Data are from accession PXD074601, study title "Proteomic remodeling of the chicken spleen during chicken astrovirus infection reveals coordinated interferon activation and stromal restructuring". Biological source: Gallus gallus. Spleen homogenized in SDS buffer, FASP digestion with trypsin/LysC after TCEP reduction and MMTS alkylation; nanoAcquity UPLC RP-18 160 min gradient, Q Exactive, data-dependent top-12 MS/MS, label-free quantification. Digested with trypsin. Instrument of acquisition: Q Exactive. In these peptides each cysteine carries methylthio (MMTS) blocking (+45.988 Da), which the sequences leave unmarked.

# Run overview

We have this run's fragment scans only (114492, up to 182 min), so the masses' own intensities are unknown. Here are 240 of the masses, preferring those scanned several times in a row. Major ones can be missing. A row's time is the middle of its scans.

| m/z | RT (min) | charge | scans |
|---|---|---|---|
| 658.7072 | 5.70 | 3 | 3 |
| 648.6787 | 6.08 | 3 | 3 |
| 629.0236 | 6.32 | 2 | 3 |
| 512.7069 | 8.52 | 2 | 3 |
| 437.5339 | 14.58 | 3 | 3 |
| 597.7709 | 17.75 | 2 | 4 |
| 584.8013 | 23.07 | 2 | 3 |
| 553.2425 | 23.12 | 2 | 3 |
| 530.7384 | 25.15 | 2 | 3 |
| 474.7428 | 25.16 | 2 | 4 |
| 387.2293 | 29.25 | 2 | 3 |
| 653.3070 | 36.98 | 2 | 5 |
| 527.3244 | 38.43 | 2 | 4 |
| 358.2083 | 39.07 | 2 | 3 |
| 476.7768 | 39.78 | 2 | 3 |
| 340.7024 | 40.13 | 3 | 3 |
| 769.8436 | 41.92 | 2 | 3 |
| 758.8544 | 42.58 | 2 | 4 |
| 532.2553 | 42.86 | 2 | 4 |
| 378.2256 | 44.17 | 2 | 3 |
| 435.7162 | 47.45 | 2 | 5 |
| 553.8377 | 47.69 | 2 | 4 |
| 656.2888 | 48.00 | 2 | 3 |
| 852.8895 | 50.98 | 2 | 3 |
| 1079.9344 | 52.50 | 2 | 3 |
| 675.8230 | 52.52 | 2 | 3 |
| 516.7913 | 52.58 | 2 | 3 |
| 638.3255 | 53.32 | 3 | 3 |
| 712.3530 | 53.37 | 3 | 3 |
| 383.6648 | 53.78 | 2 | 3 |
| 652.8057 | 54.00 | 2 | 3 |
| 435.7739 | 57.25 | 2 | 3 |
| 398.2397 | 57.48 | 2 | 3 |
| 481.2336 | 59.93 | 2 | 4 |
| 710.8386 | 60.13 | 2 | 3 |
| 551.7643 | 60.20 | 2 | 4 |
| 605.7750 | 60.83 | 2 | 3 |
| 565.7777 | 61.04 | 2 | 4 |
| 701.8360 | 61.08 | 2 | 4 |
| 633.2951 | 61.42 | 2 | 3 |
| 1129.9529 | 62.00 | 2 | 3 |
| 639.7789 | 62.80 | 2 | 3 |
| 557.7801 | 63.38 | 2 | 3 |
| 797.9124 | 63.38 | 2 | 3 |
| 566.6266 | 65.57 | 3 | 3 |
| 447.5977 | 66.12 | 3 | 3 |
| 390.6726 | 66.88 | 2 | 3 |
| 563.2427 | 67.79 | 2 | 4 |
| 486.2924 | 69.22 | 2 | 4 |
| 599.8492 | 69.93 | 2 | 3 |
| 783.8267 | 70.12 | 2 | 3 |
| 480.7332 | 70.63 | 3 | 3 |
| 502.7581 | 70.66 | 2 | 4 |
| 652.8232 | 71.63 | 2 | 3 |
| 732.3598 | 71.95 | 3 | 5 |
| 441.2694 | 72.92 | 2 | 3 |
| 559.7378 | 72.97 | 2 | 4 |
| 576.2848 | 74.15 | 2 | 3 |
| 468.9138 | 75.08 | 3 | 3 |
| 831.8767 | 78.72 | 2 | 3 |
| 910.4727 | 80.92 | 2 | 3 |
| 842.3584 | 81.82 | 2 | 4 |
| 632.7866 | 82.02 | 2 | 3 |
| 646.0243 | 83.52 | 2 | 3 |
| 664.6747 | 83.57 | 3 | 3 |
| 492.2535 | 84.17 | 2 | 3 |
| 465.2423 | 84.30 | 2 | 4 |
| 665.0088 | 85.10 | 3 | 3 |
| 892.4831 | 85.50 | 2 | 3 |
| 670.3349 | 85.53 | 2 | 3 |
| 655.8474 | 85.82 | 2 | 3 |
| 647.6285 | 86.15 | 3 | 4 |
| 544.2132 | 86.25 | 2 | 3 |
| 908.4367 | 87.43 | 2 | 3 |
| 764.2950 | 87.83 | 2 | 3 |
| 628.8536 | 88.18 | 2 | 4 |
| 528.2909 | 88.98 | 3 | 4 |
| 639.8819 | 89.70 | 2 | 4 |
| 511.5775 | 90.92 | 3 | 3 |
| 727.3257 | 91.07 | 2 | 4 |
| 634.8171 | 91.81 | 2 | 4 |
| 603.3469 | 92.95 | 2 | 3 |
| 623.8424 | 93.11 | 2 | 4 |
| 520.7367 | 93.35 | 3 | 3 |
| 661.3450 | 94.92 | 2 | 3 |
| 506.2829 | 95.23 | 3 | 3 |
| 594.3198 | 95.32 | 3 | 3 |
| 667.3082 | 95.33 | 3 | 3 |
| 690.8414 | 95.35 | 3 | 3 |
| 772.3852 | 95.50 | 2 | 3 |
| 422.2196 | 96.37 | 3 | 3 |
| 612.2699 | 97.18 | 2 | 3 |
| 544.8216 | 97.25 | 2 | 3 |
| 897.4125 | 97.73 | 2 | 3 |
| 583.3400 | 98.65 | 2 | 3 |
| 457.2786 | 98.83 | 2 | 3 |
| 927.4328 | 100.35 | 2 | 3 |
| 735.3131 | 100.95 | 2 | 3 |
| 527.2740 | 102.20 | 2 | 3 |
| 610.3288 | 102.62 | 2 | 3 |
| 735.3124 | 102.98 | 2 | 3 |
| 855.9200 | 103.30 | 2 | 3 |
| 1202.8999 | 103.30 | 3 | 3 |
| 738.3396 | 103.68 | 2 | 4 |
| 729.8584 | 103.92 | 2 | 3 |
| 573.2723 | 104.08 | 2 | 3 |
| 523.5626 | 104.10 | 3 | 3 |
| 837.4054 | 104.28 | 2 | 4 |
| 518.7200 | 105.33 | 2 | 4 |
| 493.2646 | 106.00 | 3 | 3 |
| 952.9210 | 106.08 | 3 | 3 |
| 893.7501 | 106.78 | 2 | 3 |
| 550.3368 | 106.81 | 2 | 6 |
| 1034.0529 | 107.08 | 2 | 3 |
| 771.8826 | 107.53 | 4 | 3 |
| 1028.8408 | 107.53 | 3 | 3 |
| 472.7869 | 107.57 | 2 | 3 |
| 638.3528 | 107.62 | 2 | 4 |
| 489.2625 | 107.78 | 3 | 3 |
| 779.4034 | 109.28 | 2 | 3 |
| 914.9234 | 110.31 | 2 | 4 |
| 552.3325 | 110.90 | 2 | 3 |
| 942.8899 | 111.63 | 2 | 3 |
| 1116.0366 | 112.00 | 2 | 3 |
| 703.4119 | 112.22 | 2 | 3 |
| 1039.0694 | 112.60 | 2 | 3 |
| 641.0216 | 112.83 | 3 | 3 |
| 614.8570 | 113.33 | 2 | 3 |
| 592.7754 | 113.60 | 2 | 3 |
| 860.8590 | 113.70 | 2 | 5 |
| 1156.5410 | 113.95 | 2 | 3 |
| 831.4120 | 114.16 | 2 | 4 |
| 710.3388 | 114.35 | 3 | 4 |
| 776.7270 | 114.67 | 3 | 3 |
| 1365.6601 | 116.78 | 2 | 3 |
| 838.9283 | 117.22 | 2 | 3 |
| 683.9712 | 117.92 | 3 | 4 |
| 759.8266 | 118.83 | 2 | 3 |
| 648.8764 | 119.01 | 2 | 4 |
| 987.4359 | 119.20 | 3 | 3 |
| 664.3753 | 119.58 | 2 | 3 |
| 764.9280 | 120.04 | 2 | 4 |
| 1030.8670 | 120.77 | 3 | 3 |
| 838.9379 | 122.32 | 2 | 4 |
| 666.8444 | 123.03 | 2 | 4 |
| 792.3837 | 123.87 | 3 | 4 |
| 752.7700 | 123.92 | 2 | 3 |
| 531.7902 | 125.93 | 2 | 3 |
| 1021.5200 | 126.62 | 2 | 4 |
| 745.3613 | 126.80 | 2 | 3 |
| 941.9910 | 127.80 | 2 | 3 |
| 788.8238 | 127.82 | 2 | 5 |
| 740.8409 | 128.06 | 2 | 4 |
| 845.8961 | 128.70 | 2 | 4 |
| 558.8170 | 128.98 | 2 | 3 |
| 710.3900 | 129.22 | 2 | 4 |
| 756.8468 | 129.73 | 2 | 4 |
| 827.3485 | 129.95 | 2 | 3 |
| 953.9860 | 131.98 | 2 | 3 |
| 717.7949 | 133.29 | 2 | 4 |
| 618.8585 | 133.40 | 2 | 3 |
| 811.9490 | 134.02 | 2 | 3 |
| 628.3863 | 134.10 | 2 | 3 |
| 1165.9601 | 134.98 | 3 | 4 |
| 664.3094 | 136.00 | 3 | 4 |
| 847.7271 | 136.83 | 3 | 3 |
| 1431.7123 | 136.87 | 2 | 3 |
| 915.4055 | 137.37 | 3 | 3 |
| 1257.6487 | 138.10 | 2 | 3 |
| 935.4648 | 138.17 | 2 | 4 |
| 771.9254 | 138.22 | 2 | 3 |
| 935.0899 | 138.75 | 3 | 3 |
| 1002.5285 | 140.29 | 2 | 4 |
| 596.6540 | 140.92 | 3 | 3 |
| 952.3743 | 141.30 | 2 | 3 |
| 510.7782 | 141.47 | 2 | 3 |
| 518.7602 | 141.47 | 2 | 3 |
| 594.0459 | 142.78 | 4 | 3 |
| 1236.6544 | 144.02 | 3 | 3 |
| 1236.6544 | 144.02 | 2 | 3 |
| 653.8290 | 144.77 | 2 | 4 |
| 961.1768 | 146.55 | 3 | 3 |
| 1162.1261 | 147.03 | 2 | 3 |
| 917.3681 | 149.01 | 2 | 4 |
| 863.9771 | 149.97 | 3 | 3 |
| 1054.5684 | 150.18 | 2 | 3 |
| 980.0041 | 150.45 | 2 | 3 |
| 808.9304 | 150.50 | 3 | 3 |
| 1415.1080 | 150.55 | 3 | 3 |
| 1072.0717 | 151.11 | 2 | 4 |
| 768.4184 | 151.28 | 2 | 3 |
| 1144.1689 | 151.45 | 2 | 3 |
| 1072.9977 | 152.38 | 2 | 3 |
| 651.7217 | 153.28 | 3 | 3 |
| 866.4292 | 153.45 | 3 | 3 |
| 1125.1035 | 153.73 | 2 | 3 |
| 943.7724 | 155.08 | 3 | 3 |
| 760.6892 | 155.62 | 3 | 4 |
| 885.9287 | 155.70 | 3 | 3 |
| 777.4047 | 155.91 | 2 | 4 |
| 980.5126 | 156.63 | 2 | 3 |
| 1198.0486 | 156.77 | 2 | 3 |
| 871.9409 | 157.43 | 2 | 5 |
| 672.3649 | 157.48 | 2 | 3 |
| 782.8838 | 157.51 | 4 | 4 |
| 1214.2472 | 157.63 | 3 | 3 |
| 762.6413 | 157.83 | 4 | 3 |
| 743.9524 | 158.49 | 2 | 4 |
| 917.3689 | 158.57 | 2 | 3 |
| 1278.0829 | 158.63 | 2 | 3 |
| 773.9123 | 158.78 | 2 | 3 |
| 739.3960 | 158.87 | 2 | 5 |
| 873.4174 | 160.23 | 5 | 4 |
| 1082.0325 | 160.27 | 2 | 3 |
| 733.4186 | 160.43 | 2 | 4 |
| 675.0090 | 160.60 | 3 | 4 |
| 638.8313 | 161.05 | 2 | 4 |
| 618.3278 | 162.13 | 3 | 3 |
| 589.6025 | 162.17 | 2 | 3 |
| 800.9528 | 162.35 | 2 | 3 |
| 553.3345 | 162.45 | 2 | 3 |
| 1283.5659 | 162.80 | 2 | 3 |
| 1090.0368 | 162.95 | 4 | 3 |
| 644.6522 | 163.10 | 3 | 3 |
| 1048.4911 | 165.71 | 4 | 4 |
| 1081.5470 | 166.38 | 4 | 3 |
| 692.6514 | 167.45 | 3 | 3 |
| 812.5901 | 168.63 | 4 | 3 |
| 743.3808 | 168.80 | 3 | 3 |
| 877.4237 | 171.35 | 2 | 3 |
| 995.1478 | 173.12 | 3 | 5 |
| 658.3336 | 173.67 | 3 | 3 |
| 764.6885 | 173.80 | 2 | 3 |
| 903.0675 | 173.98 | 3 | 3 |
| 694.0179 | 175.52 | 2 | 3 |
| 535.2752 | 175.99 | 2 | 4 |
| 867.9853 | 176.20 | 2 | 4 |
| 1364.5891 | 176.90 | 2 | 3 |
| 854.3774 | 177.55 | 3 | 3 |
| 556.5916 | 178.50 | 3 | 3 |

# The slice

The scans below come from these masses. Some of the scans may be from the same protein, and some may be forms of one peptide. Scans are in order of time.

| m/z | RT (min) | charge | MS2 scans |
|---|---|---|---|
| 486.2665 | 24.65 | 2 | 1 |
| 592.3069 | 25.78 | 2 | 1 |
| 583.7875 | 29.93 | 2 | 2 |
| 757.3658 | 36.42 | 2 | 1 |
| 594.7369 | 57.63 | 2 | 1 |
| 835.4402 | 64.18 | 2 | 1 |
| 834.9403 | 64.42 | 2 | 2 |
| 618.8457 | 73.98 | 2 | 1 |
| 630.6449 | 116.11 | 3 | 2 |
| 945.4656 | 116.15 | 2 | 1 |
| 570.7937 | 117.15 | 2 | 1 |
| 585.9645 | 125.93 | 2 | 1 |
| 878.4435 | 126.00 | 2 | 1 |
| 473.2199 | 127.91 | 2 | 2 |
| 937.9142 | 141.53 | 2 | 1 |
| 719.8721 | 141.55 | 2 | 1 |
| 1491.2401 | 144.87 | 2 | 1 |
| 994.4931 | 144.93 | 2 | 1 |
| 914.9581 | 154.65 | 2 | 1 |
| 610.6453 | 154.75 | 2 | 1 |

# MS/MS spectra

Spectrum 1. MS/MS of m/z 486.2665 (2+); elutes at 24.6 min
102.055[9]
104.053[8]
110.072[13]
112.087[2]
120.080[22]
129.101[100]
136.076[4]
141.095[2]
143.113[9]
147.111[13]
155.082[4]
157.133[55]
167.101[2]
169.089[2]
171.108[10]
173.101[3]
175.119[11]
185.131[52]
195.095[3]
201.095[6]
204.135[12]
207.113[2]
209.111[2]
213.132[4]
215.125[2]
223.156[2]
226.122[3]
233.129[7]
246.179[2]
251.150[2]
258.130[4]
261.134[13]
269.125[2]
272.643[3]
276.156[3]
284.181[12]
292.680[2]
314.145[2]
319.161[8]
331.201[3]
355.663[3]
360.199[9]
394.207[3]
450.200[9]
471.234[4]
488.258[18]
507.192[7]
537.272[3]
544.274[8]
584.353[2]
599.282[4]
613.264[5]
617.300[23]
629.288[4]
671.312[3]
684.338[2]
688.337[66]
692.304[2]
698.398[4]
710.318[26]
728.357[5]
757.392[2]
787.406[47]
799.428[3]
Candidate peptides:
1. ALVAEQGQR, almost certain, 99%
Ions assigned: 175.119 -> y1 | 360.199 -> y3 | 488.258 -> y4 | 617.300 -> y5 | 688.337 -> y6 | 787.406 -> y7 | 394.207 -> y7++ | 185.131 -> b2 | 471.234 -> y4-NH3 | 671.312 -> y6-NH3 | 157.133 -> a2 | 314.145 -> internal QGQ | 102.055 -> E immonium | 112.087 -> R-NH3 immonium

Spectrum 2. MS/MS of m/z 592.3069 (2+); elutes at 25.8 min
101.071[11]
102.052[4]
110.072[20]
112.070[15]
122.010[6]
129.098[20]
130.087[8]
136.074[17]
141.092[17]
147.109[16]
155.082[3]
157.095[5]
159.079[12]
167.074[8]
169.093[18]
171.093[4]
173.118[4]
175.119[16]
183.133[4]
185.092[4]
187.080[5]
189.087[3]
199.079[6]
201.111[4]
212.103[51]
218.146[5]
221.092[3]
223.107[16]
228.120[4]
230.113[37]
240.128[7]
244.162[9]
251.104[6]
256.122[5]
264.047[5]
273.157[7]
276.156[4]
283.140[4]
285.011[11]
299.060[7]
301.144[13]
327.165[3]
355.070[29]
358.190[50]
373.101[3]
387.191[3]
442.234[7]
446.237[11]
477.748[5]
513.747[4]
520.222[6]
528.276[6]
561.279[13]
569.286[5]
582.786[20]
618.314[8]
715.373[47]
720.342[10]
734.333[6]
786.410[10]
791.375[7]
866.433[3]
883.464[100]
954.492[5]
Candidate peptides:
1. ASAAPAPTAPSSR, almost certain, 99%
Ions assigned: 175.119 -> y1 | 446.237 -> y4 | 618.314 -> y6 | 715.373 -> y7 | 358.190 -> y7++ | 786.410 -> y8 | 883.464 -> y9 | 442.234 -> y9++ | 954.492 -> y10 | 477.748 -> y10++ | 159.079 -> b2 | 230.113 -> b3 | 866.433 -> y9-NH3 | 212.103 -> b3-H2O | 283.140 -> b4-H2O | 185.092 -> internal PS | 327.165 -> internal SAAP

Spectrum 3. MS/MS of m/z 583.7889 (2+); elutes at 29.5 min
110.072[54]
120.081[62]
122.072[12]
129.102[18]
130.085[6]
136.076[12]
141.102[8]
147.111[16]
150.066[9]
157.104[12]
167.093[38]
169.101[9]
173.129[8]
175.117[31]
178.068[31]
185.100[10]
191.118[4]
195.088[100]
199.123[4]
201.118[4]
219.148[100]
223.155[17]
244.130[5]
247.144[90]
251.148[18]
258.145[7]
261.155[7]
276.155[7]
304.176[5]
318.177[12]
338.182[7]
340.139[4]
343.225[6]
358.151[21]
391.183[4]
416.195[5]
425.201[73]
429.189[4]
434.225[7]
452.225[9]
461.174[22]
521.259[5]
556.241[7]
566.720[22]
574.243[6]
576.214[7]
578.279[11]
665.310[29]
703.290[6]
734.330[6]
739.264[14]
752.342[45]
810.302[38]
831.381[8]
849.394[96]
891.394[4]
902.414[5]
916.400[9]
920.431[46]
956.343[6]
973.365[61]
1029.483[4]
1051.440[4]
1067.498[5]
Candidate peptides:
1. VFAPSSGSSAEK, almost certain, 99%
Ions assigned: 147.111 -> y1 | 276.155 -> y2 | 434.225 -> y4 | 521.259 -> y5 | 578.279 -> y6 | 665.310 -> y7 | 752.342 -> y8 | 849.394 -> y9 | 425.201 -> y9++ | 920.431 -> y10 | 1067.498 -> y11 | 247.144 -> b2 | 318.177 -> b3 | 129.102 -> y1-H2O | 130.085 -> y1-NH3 | 258.145 -> y2-H2O | 734.330 -> y8-H2O | 831.381 -> y9-H2O | 416.195 -> y9-H2O++ | 902.414 -> y10-H2O | 219.148 -> a2 | 120.081 -> F immonium

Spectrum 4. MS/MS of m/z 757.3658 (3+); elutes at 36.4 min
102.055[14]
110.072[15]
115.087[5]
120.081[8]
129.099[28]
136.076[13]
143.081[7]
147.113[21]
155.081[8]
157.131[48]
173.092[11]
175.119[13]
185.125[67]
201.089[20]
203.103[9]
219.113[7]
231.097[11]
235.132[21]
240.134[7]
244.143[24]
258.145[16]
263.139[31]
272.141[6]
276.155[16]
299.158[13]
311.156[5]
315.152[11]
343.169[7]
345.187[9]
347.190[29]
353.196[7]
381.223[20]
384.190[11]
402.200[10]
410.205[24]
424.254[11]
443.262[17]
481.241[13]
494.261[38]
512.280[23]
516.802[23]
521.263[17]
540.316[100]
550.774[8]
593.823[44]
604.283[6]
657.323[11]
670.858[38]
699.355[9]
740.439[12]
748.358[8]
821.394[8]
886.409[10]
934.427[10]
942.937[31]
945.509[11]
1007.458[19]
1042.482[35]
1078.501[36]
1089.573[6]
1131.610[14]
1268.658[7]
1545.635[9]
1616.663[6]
Candidate peptides: not identified

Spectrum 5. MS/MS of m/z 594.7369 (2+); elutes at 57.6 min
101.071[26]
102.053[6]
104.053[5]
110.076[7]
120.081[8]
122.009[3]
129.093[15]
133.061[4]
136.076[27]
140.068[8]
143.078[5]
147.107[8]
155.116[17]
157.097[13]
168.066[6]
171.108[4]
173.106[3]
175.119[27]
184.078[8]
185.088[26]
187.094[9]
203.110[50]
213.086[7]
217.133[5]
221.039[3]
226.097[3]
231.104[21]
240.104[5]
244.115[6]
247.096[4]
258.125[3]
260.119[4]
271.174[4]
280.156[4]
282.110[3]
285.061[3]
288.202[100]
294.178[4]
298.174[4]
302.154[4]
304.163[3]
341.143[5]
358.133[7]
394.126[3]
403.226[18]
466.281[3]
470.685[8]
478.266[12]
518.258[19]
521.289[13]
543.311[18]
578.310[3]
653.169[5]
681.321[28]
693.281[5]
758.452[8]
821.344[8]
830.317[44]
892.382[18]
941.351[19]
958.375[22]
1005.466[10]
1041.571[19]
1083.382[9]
Candidate peptides:
1. TEQCYDDIR, almost certain, 99%
Ions assigned: 175.119 -> y1 | 288.202 -> y2 | 403.226 -> y3 | 518.258 -> y4 | 681.321 -> y5 | 830.317 -> y6 | 958.375 -> y7 | 271.174 -> y2-NH3 | 941.351 -> y7-NH3 | 470.685 -> y7-H2O++ | 213.086 -> b2-H2O | 341.143 -> b3-H2O | 394.126 -> internal YDD | 101.071 -> Q immonium | 136.076 -> Y immonium

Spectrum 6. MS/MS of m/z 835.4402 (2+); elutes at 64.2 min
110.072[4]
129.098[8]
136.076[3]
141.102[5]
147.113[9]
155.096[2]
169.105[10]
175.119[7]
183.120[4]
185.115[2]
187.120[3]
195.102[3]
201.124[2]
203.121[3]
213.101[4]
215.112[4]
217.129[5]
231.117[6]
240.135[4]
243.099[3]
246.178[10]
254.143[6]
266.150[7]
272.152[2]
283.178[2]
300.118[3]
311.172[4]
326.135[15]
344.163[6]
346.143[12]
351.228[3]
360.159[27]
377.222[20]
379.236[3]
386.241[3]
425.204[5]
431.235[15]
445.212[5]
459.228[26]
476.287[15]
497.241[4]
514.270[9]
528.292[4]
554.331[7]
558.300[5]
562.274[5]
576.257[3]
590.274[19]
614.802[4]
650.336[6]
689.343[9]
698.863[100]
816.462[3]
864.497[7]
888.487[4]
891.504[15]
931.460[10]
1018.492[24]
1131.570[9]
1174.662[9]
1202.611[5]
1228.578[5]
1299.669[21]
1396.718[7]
Candidate peptides:
1. LSAPPALSTGTGSPAAGGR picked at isotope +2, almost certain, 99%
Ions assigned: 175.119 -> y1 | 431.235 -> y5 | 528.292 -> y6 | 931.460 -> y11 | 1018.492 -> y12 | 1131.570 -> y13 | 1202.611 -> y14 | 1299.669 -> y15 | 650.336 -> y15++ | 1396.718 -> y16 | 698.863 -> y16++ | 201.124 -> b2 | 215.112 -> y2-NH3 | 240.135 -> internal PAA | 266.150 -> internal APP | 379.236 -> internal PPAL

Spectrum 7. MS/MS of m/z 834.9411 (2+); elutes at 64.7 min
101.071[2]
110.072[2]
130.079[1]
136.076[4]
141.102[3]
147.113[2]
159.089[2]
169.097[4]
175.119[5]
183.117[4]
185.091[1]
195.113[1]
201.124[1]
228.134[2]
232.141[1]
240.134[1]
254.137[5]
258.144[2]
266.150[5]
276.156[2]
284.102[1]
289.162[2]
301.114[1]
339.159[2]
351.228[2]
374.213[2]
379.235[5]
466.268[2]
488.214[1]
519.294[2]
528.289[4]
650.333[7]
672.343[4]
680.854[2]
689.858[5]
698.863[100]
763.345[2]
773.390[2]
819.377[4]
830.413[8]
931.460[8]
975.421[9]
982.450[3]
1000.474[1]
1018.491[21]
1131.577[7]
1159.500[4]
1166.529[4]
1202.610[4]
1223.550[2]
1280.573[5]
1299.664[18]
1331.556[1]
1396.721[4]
Candidate peptides:
1. LSAPPALSTGTGSPAAGGR picked at isotope +1, almost certain, 99%
Ions assigned: 175.119 -> y1 | 232.141 -> y2 | 289.162 -> y3 | 528.289 -> y6 | 672.343 -> y8 | 773.390 -> y9 | 830.413 -> y10 | 931.460 -> y11 | 1018.491 -> y12 | 1131.577 -> y13 | 1202.610 -> y14 | 1299.664 -> y15 | 650.333 -> y15++ | 1396.721 -> y16 | 698.863 -> y16++ | 201.124 -> b2 | 466.268 -> b5 | 1000.474 -> y12-H2O | 689.858 -> y16-H2O++ | 519.294 -> b6-H2O | 141.102 -> internal AP-CO | 169.097 -> internal AP | 185.091 -> internal SP | 195.113 -> internal PP | 240.134 -> internal PAA | 266.150 -> internal APP | 379.235 -> internal PPAL

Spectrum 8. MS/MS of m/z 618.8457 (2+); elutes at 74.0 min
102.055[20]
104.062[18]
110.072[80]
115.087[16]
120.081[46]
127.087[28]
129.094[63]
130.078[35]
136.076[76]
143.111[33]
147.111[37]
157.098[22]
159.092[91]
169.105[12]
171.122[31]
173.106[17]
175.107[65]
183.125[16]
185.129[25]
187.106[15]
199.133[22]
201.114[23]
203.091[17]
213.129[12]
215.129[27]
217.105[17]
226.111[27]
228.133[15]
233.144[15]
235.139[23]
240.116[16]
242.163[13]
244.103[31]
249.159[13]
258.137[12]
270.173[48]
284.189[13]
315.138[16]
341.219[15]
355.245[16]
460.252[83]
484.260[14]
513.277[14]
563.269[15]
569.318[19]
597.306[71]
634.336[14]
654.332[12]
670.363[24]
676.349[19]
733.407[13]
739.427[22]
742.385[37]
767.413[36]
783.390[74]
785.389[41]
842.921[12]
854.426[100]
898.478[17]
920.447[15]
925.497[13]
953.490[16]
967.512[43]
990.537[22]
Candidate peptides:
1. VGIIAWHPSTR, almost certain, 99%
Ions assigned: 460.252 -> y4 | 597.306 -> y5 | 783.390 -> y6 | 854.426 -> y7 | 967.512 -> y8 | 484.260 -> y8++ | 569.318 -> y10++ | 157.098 -> b2 | 110.072 -> H immonium | 159.092 -> W immonium
Likely also present: GGTNRPAIWIDTGIHSR (3+), giving 654.332 -> b7 | 670.363 -> y6 | 767.413 -> b8 | 785.389 -> y7 | 898.478 -> y8 | 953.490 -> b9

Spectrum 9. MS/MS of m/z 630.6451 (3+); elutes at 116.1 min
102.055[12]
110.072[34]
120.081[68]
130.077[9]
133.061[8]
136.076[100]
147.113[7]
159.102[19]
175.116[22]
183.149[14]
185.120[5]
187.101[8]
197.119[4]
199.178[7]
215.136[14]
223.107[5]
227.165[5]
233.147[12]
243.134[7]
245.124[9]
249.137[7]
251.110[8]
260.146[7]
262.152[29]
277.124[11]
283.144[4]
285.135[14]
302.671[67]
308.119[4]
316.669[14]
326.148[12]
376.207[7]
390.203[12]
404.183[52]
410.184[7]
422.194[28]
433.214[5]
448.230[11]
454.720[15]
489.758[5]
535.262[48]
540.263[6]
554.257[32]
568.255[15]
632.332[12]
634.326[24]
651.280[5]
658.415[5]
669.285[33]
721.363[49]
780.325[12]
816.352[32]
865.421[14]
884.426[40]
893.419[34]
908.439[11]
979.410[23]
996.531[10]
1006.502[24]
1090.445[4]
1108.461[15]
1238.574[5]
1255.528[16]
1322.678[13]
Candidate peptides:
1. LEGMHPDLIYSVSWSR, almost certain, 99%
Ions assigned: 175.116 -> y1 | 262.152 -> y2 | 448.230 -> y3 | 535.262 -> y4 | 634.326 -> y5 | 721.363 -> y6 | 884.426 -> y7 | 1322.678 -> y11 | 243.134 -> b2 | 568.255 -> b5 | 893.419 -> b8 | 1006.502 -> b9 | 245.124 -> y2-NH3 | 215.136 -> a2 | 540.263 -> a5 | 865.421 -> a8 | 102.055 -> E immonium | 110.072 -> H immonium | 136.076 -> Y immonium

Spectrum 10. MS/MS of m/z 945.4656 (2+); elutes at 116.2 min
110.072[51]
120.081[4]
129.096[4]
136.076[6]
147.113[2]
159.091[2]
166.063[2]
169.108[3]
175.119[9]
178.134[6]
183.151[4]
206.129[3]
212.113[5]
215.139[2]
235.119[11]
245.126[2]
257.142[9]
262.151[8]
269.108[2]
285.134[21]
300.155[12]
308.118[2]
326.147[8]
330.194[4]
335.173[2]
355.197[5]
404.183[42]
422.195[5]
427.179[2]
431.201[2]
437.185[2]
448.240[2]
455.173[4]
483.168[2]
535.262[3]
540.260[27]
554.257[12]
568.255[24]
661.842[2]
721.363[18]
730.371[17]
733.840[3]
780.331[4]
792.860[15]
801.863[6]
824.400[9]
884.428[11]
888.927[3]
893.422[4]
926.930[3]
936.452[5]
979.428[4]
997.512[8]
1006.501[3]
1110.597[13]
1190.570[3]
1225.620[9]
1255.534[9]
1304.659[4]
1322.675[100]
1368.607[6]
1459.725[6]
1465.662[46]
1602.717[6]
The same neutral mass as scan 9, at another charge and at about the same time. Shared peaks include that scan's b8, b9, y1, y2, y4, y6, y7 and y11.
Candidate peptides:
1. LEGMHPDLIYSVSWSR, almost certain, 99%
Ions assigned: 175.119 -> y1 | 262.151 -> y2 | 535.262 -> y4 | 721.363 -> y6 | 884.428 -> y7 | 997.512 -> y8 | 1110.597 -> y9 | 1225.620 -> y10 | 1322.675 -> y11 | 661.842 -> y11++ | 1459.725 -> y12 | 730.371 -> y12++ | 824.400 -> y14++ | 888.927 -> y15++ | 300.155 -> b3 | 431.201 -> b4 | 568.255 -> b5 | 780.331 -> b7 | 893.422 -> b8 | 1006.501 -> b9 | 245.126 -> y2-NH3 | 1304.659 -> y11-H2O | 215.139 -> a2 | 540.260 -> a5 | 936.452 -> parent-H2O++ | 235.119 -> internal HP | 269.108 -> internal MH | 455.173 -> internal EGMH | 110.072 -> H immonium | 136.076 -> Y immonium | 159.091 -> W immonium

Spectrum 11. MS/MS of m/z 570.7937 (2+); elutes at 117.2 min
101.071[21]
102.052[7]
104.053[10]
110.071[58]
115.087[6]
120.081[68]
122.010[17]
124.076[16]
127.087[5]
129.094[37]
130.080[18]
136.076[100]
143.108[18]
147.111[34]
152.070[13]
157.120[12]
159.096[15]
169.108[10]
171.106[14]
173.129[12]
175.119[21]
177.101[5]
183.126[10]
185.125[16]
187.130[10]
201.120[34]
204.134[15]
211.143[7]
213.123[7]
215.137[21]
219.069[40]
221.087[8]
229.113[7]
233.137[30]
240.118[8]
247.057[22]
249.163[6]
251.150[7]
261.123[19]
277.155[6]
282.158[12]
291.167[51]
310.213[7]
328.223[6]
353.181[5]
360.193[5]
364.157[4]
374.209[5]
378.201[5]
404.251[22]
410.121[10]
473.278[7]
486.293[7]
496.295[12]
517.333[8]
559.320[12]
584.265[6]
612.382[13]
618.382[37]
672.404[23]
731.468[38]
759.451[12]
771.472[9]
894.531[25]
Candidate peptides:
1. CPYLTLISGK, almost certain, 99%
Ions assigned: 147.111 -> y1 | 204.134 -> y2 | 291.167 -> y3 | 404.251 -> y4 | 517.333 -> y5 | 618.382 -> y6 | 731.468 -> y7 | 894.531 -> y8 | 496.295 -> y9++ | 247.057 -> b2 | 410.121 -> b3 | 122.010 -> a1 | 310.213 -> internal LTL-H2O | 328.223 -> internal LTL | 360.193 -> internal YLT-H2O | 374.209 -> internal PYL | 378.201 -> internal YLT | 136.076 -> Y immonium

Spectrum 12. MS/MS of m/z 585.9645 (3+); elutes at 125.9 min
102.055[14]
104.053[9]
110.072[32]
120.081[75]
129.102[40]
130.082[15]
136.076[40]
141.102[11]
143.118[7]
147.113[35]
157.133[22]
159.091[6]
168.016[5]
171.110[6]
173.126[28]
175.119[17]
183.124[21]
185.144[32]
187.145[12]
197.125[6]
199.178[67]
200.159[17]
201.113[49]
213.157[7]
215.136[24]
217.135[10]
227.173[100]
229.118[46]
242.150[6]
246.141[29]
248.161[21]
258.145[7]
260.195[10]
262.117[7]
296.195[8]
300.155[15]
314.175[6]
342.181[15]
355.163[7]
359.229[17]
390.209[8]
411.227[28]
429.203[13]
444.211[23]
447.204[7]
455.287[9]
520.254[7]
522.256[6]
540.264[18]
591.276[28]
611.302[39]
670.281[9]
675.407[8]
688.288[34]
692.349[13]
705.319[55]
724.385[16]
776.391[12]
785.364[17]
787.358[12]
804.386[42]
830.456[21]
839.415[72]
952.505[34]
Candidate peptides:
1. KEDAFNVLDLAEYTK, almost certain, 99%
Ions assigned: 147.113 -> y1 | 248.161 -> y2 | 411.227 -> y3 | 540.264 -> y4 | 611.302 -> y5 | 724.385 -> y6 | 839.415 -> y7 | 952.505 -> y8 | 258.145 -> b2 | 444.211 -> b4 | 591.276 -> b5 | 705.319 -> b6 | 804.386 -> b7 | 129.102 -> y1-H2O | 522.256 -> y4-H2O | 355.163 -> b3-H2O | 688.288 -> b6-NH3 | 787.358 -> b7-NH3 | 776.391 -> a7 | 229.118 -> internal LD | 262.117 -> internal FN | 300.155 -> internal DLA | 102.055 -> E immonium | 120.081 -> F immonium | 136.076 -> Y immonium

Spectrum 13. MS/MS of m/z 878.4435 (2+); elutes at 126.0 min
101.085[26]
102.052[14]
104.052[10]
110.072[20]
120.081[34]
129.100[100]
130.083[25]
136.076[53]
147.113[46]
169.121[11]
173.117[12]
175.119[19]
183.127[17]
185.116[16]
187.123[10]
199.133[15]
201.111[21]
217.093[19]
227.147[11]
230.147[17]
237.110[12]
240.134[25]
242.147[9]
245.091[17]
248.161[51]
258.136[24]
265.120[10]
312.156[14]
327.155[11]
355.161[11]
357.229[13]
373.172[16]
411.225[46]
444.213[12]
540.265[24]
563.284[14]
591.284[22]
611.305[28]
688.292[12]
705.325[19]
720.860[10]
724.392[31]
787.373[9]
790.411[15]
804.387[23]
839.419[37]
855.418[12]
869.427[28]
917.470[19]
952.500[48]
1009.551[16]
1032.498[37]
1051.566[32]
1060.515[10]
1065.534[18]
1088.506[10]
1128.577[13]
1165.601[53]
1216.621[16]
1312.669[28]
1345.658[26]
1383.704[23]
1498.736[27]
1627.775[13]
The same neutral mass as scan 12, at another charge and at about the same time. Recurring here: that scan's y1, y2, y3, y4, y5, y6, y7 and y8.
Candidate peptides:
1. KEDAFNVLDLAEYTK, almost certain, 99%
Ions assigned: 147.113 -> y1 | 248.161 -> y2 | 411.225 -> y3 | 540.265 -> y4 | 611.305 -> y5 | 724.392 -> y6 | 839.419 -> y7 | 952.500 -> y8 | 1051.566 -> y9 | 1165.601 -> y10 | 1312.669 -> y11 | 1383.704 -> y12 | 1498.736 -> y13 | 1627.775 -> y14 | 373.172 -> b3 | 444.213 -> b4 | 591.284 -> b5 | 705.325 -> b6 | 804.387 -> b7 | 917.470 -> b8 | 1032.498 -> b9 | 1216.621 -> b11 | 1345.658 -> b12 | 240.134 -> b2-H2O | 355.161 -> b3-H2O | 688.292 -> b6-NH3 | 787.373 -> b7-NH3 | 1128.577 -> b10-NH3 | 230.147 -> a2 | 563.284 -> a5 | 869.427 -> parent-H2O++ | 265.120 -> internal YT | 120.081 -> F immonium | 136.076 -> Y immonium

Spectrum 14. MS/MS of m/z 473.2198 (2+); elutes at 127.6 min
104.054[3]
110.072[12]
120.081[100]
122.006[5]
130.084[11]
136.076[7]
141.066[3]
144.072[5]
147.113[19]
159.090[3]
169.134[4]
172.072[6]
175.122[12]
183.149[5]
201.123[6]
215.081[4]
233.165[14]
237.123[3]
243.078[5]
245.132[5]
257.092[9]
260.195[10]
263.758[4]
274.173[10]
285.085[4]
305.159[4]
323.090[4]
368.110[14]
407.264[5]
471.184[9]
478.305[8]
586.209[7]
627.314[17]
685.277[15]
Candidate peptides:
1. NGFCAFLK, highly likely, 90%
Ions assigned: 147.113 -> y1 | 260.195 -> y2 | 407.264 -> y3 | 478.305 -> y4 | 172.072 -> b2 | 130.084 -> y1-NH3 | 368.110 -> internal FCA | 120.081 -> F immonium

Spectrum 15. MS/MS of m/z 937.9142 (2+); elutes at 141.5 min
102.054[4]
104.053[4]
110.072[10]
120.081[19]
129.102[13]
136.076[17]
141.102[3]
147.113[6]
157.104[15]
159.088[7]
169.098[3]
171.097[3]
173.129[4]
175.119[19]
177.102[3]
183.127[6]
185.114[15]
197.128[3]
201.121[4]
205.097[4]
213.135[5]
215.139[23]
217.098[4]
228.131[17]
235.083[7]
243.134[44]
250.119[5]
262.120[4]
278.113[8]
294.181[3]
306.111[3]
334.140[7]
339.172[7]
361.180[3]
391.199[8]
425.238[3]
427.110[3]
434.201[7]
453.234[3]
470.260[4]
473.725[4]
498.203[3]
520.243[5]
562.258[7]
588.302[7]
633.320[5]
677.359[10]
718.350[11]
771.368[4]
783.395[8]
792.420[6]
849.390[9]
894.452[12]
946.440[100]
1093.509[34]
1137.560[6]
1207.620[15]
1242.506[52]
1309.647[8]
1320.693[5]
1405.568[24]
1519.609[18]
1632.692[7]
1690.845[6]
Candidate peptides:
1. LELNYCFPMGVQSGDR, almost certain, 99%
Ions assigned: 175.119 -> y1 | 434.201 -> y4 | 562.258 -> y5 | 718.350 -> y7 | 849.390 -> y8 | 946.440 -> y9 | 473.725 -> y9++ | 1093.509 -> y10 | 1242.506 -> y11 | 1405.568 -> y12 | 1519.609 -> y13 | 1632.692 -> y14 | 243.134 -> b2 | 470.260 -> b4 | 633.320 -> b5 | 453.234 -> b4-NH3 | 215.139 -> a2 | 250.119 -> internal NY-CO | 278.113 -> internal NY | 391.199 -> internal LNY | 427.110 -> internal NYC | 520.243 -> internal ELNY | 102.054 -> E immonium | 104.053 -> M immonium | 120.081 -> F immonium | 136.076 -> Y immonium

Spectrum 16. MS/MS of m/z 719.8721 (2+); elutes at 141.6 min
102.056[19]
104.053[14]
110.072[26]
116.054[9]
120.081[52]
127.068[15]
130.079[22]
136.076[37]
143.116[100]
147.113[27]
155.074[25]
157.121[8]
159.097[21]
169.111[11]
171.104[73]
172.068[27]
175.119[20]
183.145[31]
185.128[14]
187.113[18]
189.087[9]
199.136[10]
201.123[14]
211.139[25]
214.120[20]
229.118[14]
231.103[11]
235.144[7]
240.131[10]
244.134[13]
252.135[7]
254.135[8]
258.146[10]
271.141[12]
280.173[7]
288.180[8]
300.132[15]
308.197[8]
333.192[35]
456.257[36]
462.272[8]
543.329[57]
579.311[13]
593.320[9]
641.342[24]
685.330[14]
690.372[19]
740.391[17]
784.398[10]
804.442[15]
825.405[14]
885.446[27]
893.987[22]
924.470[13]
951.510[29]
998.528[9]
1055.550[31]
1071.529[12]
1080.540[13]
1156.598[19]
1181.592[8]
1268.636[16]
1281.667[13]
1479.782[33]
Candidate peptides:
1. GISTEFNFPIWK, almost certain, 99%
Ions assigned: 147.113 -> y1 | 333.192 -> y2 | 543.329 -> y4 | 804.442 -> y6 | 951.510 -> y7 | 1080.540 -> y8 | 1181.592 -> y9 | 1268.636 -> y10 | 258.146 -> b3 | 240.131 -> b3-H2O | 143.116 -> a2 | 102.056 -> E immonium | 120.081 -> F immonium
Likely also present: GNVEVSVMNPGPPIPTPLFVTMHPPSR (4+), giving 175.119 -> y1 | 271.141 -> b3 | 456.257 -> y4 | 593.320 -> y5 | 825.405 -> y7 | 924.470 -> y8 | 1479.782 -> y13

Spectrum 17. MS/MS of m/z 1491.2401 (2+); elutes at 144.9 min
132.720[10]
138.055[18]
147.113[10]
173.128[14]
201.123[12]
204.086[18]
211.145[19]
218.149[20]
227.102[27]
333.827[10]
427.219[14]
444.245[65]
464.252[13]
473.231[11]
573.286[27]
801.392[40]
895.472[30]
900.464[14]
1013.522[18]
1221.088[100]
Candidate peptides:
1. SLEPLPASGPDFGALGEEAELVEVEPEAK picked at isotope +1, highly likely, 90%
Ions assigned: 147.113 -> y1 | 218.149 -> y2 | 444.245 -> y4 | 573.286 -> y5 | 801.392 -> y7 | 900.464 -> y8 | 1221.088 -> y24++ | 201.123 -> b2 | 427.219 -> b4 | 173.128 -> a2 | 211.145 -> internal PL | 227.102 -> internal EP

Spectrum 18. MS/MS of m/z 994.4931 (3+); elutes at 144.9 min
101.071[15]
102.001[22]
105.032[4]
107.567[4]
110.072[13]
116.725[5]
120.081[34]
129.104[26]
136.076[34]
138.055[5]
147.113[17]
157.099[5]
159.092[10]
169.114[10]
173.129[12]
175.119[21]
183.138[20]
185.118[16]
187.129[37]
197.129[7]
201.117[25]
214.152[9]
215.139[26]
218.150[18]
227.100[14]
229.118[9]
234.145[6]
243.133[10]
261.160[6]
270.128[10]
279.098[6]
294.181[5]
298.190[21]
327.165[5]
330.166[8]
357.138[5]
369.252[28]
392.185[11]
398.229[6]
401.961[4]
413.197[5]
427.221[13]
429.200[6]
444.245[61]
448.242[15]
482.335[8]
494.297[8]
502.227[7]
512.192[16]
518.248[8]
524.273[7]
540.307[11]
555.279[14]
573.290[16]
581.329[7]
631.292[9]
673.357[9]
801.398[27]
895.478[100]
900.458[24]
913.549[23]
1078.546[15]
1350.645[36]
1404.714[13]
Candidate peptides:
1. SLEPLPASGPDFGALGEEAELVEVEPEAK picked at isotope +1, highly likely, 90%
Ions assigned: 147.113 -> y1 | 218.150 -> y2 | 444.245 -> y4 | 573.290 -> y5 | 801.398 -> y7 | 900.458 -> y8 | 330.166 -> b3 | 427.221 -> b4 | 540.307 -> b5 | 129.104 -> y1-H2O | 555.279 -> y5-H2O | 173.129 -> a2 | 357.138 -> internal SGPD | 429.200 -> internal LGEE | 120.081 -> F immonium

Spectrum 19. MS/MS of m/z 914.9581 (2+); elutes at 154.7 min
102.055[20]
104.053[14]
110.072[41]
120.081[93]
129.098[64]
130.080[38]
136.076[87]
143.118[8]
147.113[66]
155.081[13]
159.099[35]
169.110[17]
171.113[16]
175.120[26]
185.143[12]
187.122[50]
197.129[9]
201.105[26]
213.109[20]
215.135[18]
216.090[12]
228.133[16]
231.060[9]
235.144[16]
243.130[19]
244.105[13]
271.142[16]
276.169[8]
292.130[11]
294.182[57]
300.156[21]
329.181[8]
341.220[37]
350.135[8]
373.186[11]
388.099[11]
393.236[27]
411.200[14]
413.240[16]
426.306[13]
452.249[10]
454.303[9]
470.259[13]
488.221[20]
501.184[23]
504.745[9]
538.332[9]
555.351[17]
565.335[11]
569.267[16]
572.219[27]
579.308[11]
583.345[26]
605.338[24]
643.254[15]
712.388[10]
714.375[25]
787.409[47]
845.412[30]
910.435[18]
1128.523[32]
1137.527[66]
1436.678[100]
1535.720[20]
Candidate peptides:
1. TRDDIIMYEIADVFK, almost certain, 99%
Ions assigned: 147.113 -> y1 | 294.182 -> y2 | 579.308 -> y5 | 373.186 -> b3 | 714.375 -> b6 | 845.412 -> b7 | 504.745 -> b8++ | 1137.527 -> b9 | 569.267 -> b9++ | 1436.678 -> b12 | 1535.720 -> b13 | 276.169 -> y2-H2O | 300.156 -> internal IAD | 102.055 -> E immonium | 104.053 -> M immonium | 120.081 -> F immonium | 136.076 -> Y immonium

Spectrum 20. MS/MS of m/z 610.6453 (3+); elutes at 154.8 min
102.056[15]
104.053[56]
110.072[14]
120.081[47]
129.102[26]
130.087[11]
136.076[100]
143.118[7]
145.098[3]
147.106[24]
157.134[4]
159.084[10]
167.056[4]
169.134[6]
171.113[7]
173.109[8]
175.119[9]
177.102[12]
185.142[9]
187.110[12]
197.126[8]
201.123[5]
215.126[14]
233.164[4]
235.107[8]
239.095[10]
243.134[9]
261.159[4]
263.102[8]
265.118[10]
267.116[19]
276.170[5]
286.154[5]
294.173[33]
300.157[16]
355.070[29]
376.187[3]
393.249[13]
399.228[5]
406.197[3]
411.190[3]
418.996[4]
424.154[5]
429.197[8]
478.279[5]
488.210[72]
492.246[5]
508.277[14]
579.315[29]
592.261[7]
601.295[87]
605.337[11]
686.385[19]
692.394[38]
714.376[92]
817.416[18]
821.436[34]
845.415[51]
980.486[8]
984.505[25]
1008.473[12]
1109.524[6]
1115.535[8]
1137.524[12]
Candidate peptides:
1. TRDDIIMYEIADVFK picked at isotope +1, almost certain, 99%
Ions assigned: 393.249 -> y3 | 197.126 -> y3++ | 508.277 -> y4 | 579.315 -> y5 | 692.394 -> y6 | 821.436 -> y7 | 984.505 -> y8 | 1115.535 -> y9 | 488.210 -> b4 | 601.295 -> b5 | 714.376 -> b6 | 845.415 -> b7 | 1008.473 -> b8 | 1137.524 -> b9 | 129.102 -> y1-H2O | 130.087 -> y1-NH3 | 276.170 -> y2-H2O | 686.385 -> a6 | 980.486 -> a8 | 1109.524 -> a9 | 243.134 -> internal EI | 300.157 -> internal IAD | 406.197 -> internal YEI | 424.154 -> internal MYE | 429.197 -> internal EIAD | 102.056 -> E immonium | 104.053 -> M immonium | 120.081 -> F immonium | 136.076 -> Y immonium

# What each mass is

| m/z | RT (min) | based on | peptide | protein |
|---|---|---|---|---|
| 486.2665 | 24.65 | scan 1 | ALVAEQGQR | CORO1B |
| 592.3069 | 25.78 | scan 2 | ASAAPAPTAPSSR | CORO1B |
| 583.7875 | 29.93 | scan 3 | VFAPSSGSSAEK | FUNDC2 |
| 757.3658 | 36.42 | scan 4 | unassigned | - |
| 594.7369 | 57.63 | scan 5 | TEQCYDDIR | CORO1B |
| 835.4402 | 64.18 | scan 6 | LSAPPALSTGTGSPAAGGR picked at isotope +2 | CORO1B |
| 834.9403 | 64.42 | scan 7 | LSAPPALSTGTGSPAAGGR picked at isotope +1 | CORO1B |
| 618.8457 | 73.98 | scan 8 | VGIIAWHPSTR | CORO1B |
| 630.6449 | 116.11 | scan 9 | LEGMHPDLIYSVSWSR | CORO1B |
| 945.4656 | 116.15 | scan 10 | LEGMHPDLIYSVSWSR | CORO1B |
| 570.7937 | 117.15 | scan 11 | CPYLTLISGK | Gallinacin-1 alpha (P46157) |
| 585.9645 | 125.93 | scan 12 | KEDAFNVLDLAEYTK | FUNDC2 |
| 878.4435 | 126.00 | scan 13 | KEDAFNVLDLAEYTK | FUNDC2 |
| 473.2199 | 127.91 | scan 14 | NGFCAFLK | Gallinacin-1 alpha (P46157) |
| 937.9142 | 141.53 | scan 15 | LELNYCFPMGVQSGDR | SAMM50 |
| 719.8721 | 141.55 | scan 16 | GISTEFNFPIWK | SAMM50 |
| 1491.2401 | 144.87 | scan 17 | SLEPLPASGPDFGALGEEAELVEVEPEAK picked at isotope +1 | SAMM50 |
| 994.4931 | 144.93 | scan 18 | SLEPLPASGPDFGALGEEAELVEVEPEAK picked at isotope +1 | SAMM50 |
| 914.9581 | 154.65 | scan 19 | TRDDIIMYEIADVFK | SAMM50 |
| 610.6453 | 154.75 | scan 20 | TRDDIIMYEIADVFK picked at isotope +1 | SAMM50 |

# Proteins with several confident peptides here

- Scans 1, 2, 5, 6, 7, 8, 9 and 10: 6 peptides of Coronin (CORO1B, A0A8V0ZQD9). These scans cover residues 22-30, 135-145, 171-186, 425-456 and 469-477 of its 493 residues.
- Scans 3, 12 and 13: 2 peptides of FUN14 domain-containing protein 2 (FUNDC2, A0A1D5PY21). These scans cover residues 40-54 and 62-73 of its 183 residues.
- Scans 11 and 14: 2 peptides of Gallinacin-1 alpha (P46157). These scans cover residues 35-52 of its 65 residues.
- Scans 15, 16, 17, 18, 19 and 20: 4 peptides of SAMM50 sorting and assembly machinery component (SAMM50, E1C8A2). These scans cover residues 8-36, 58-72, 210-221 and 440-455 of its 469 residues.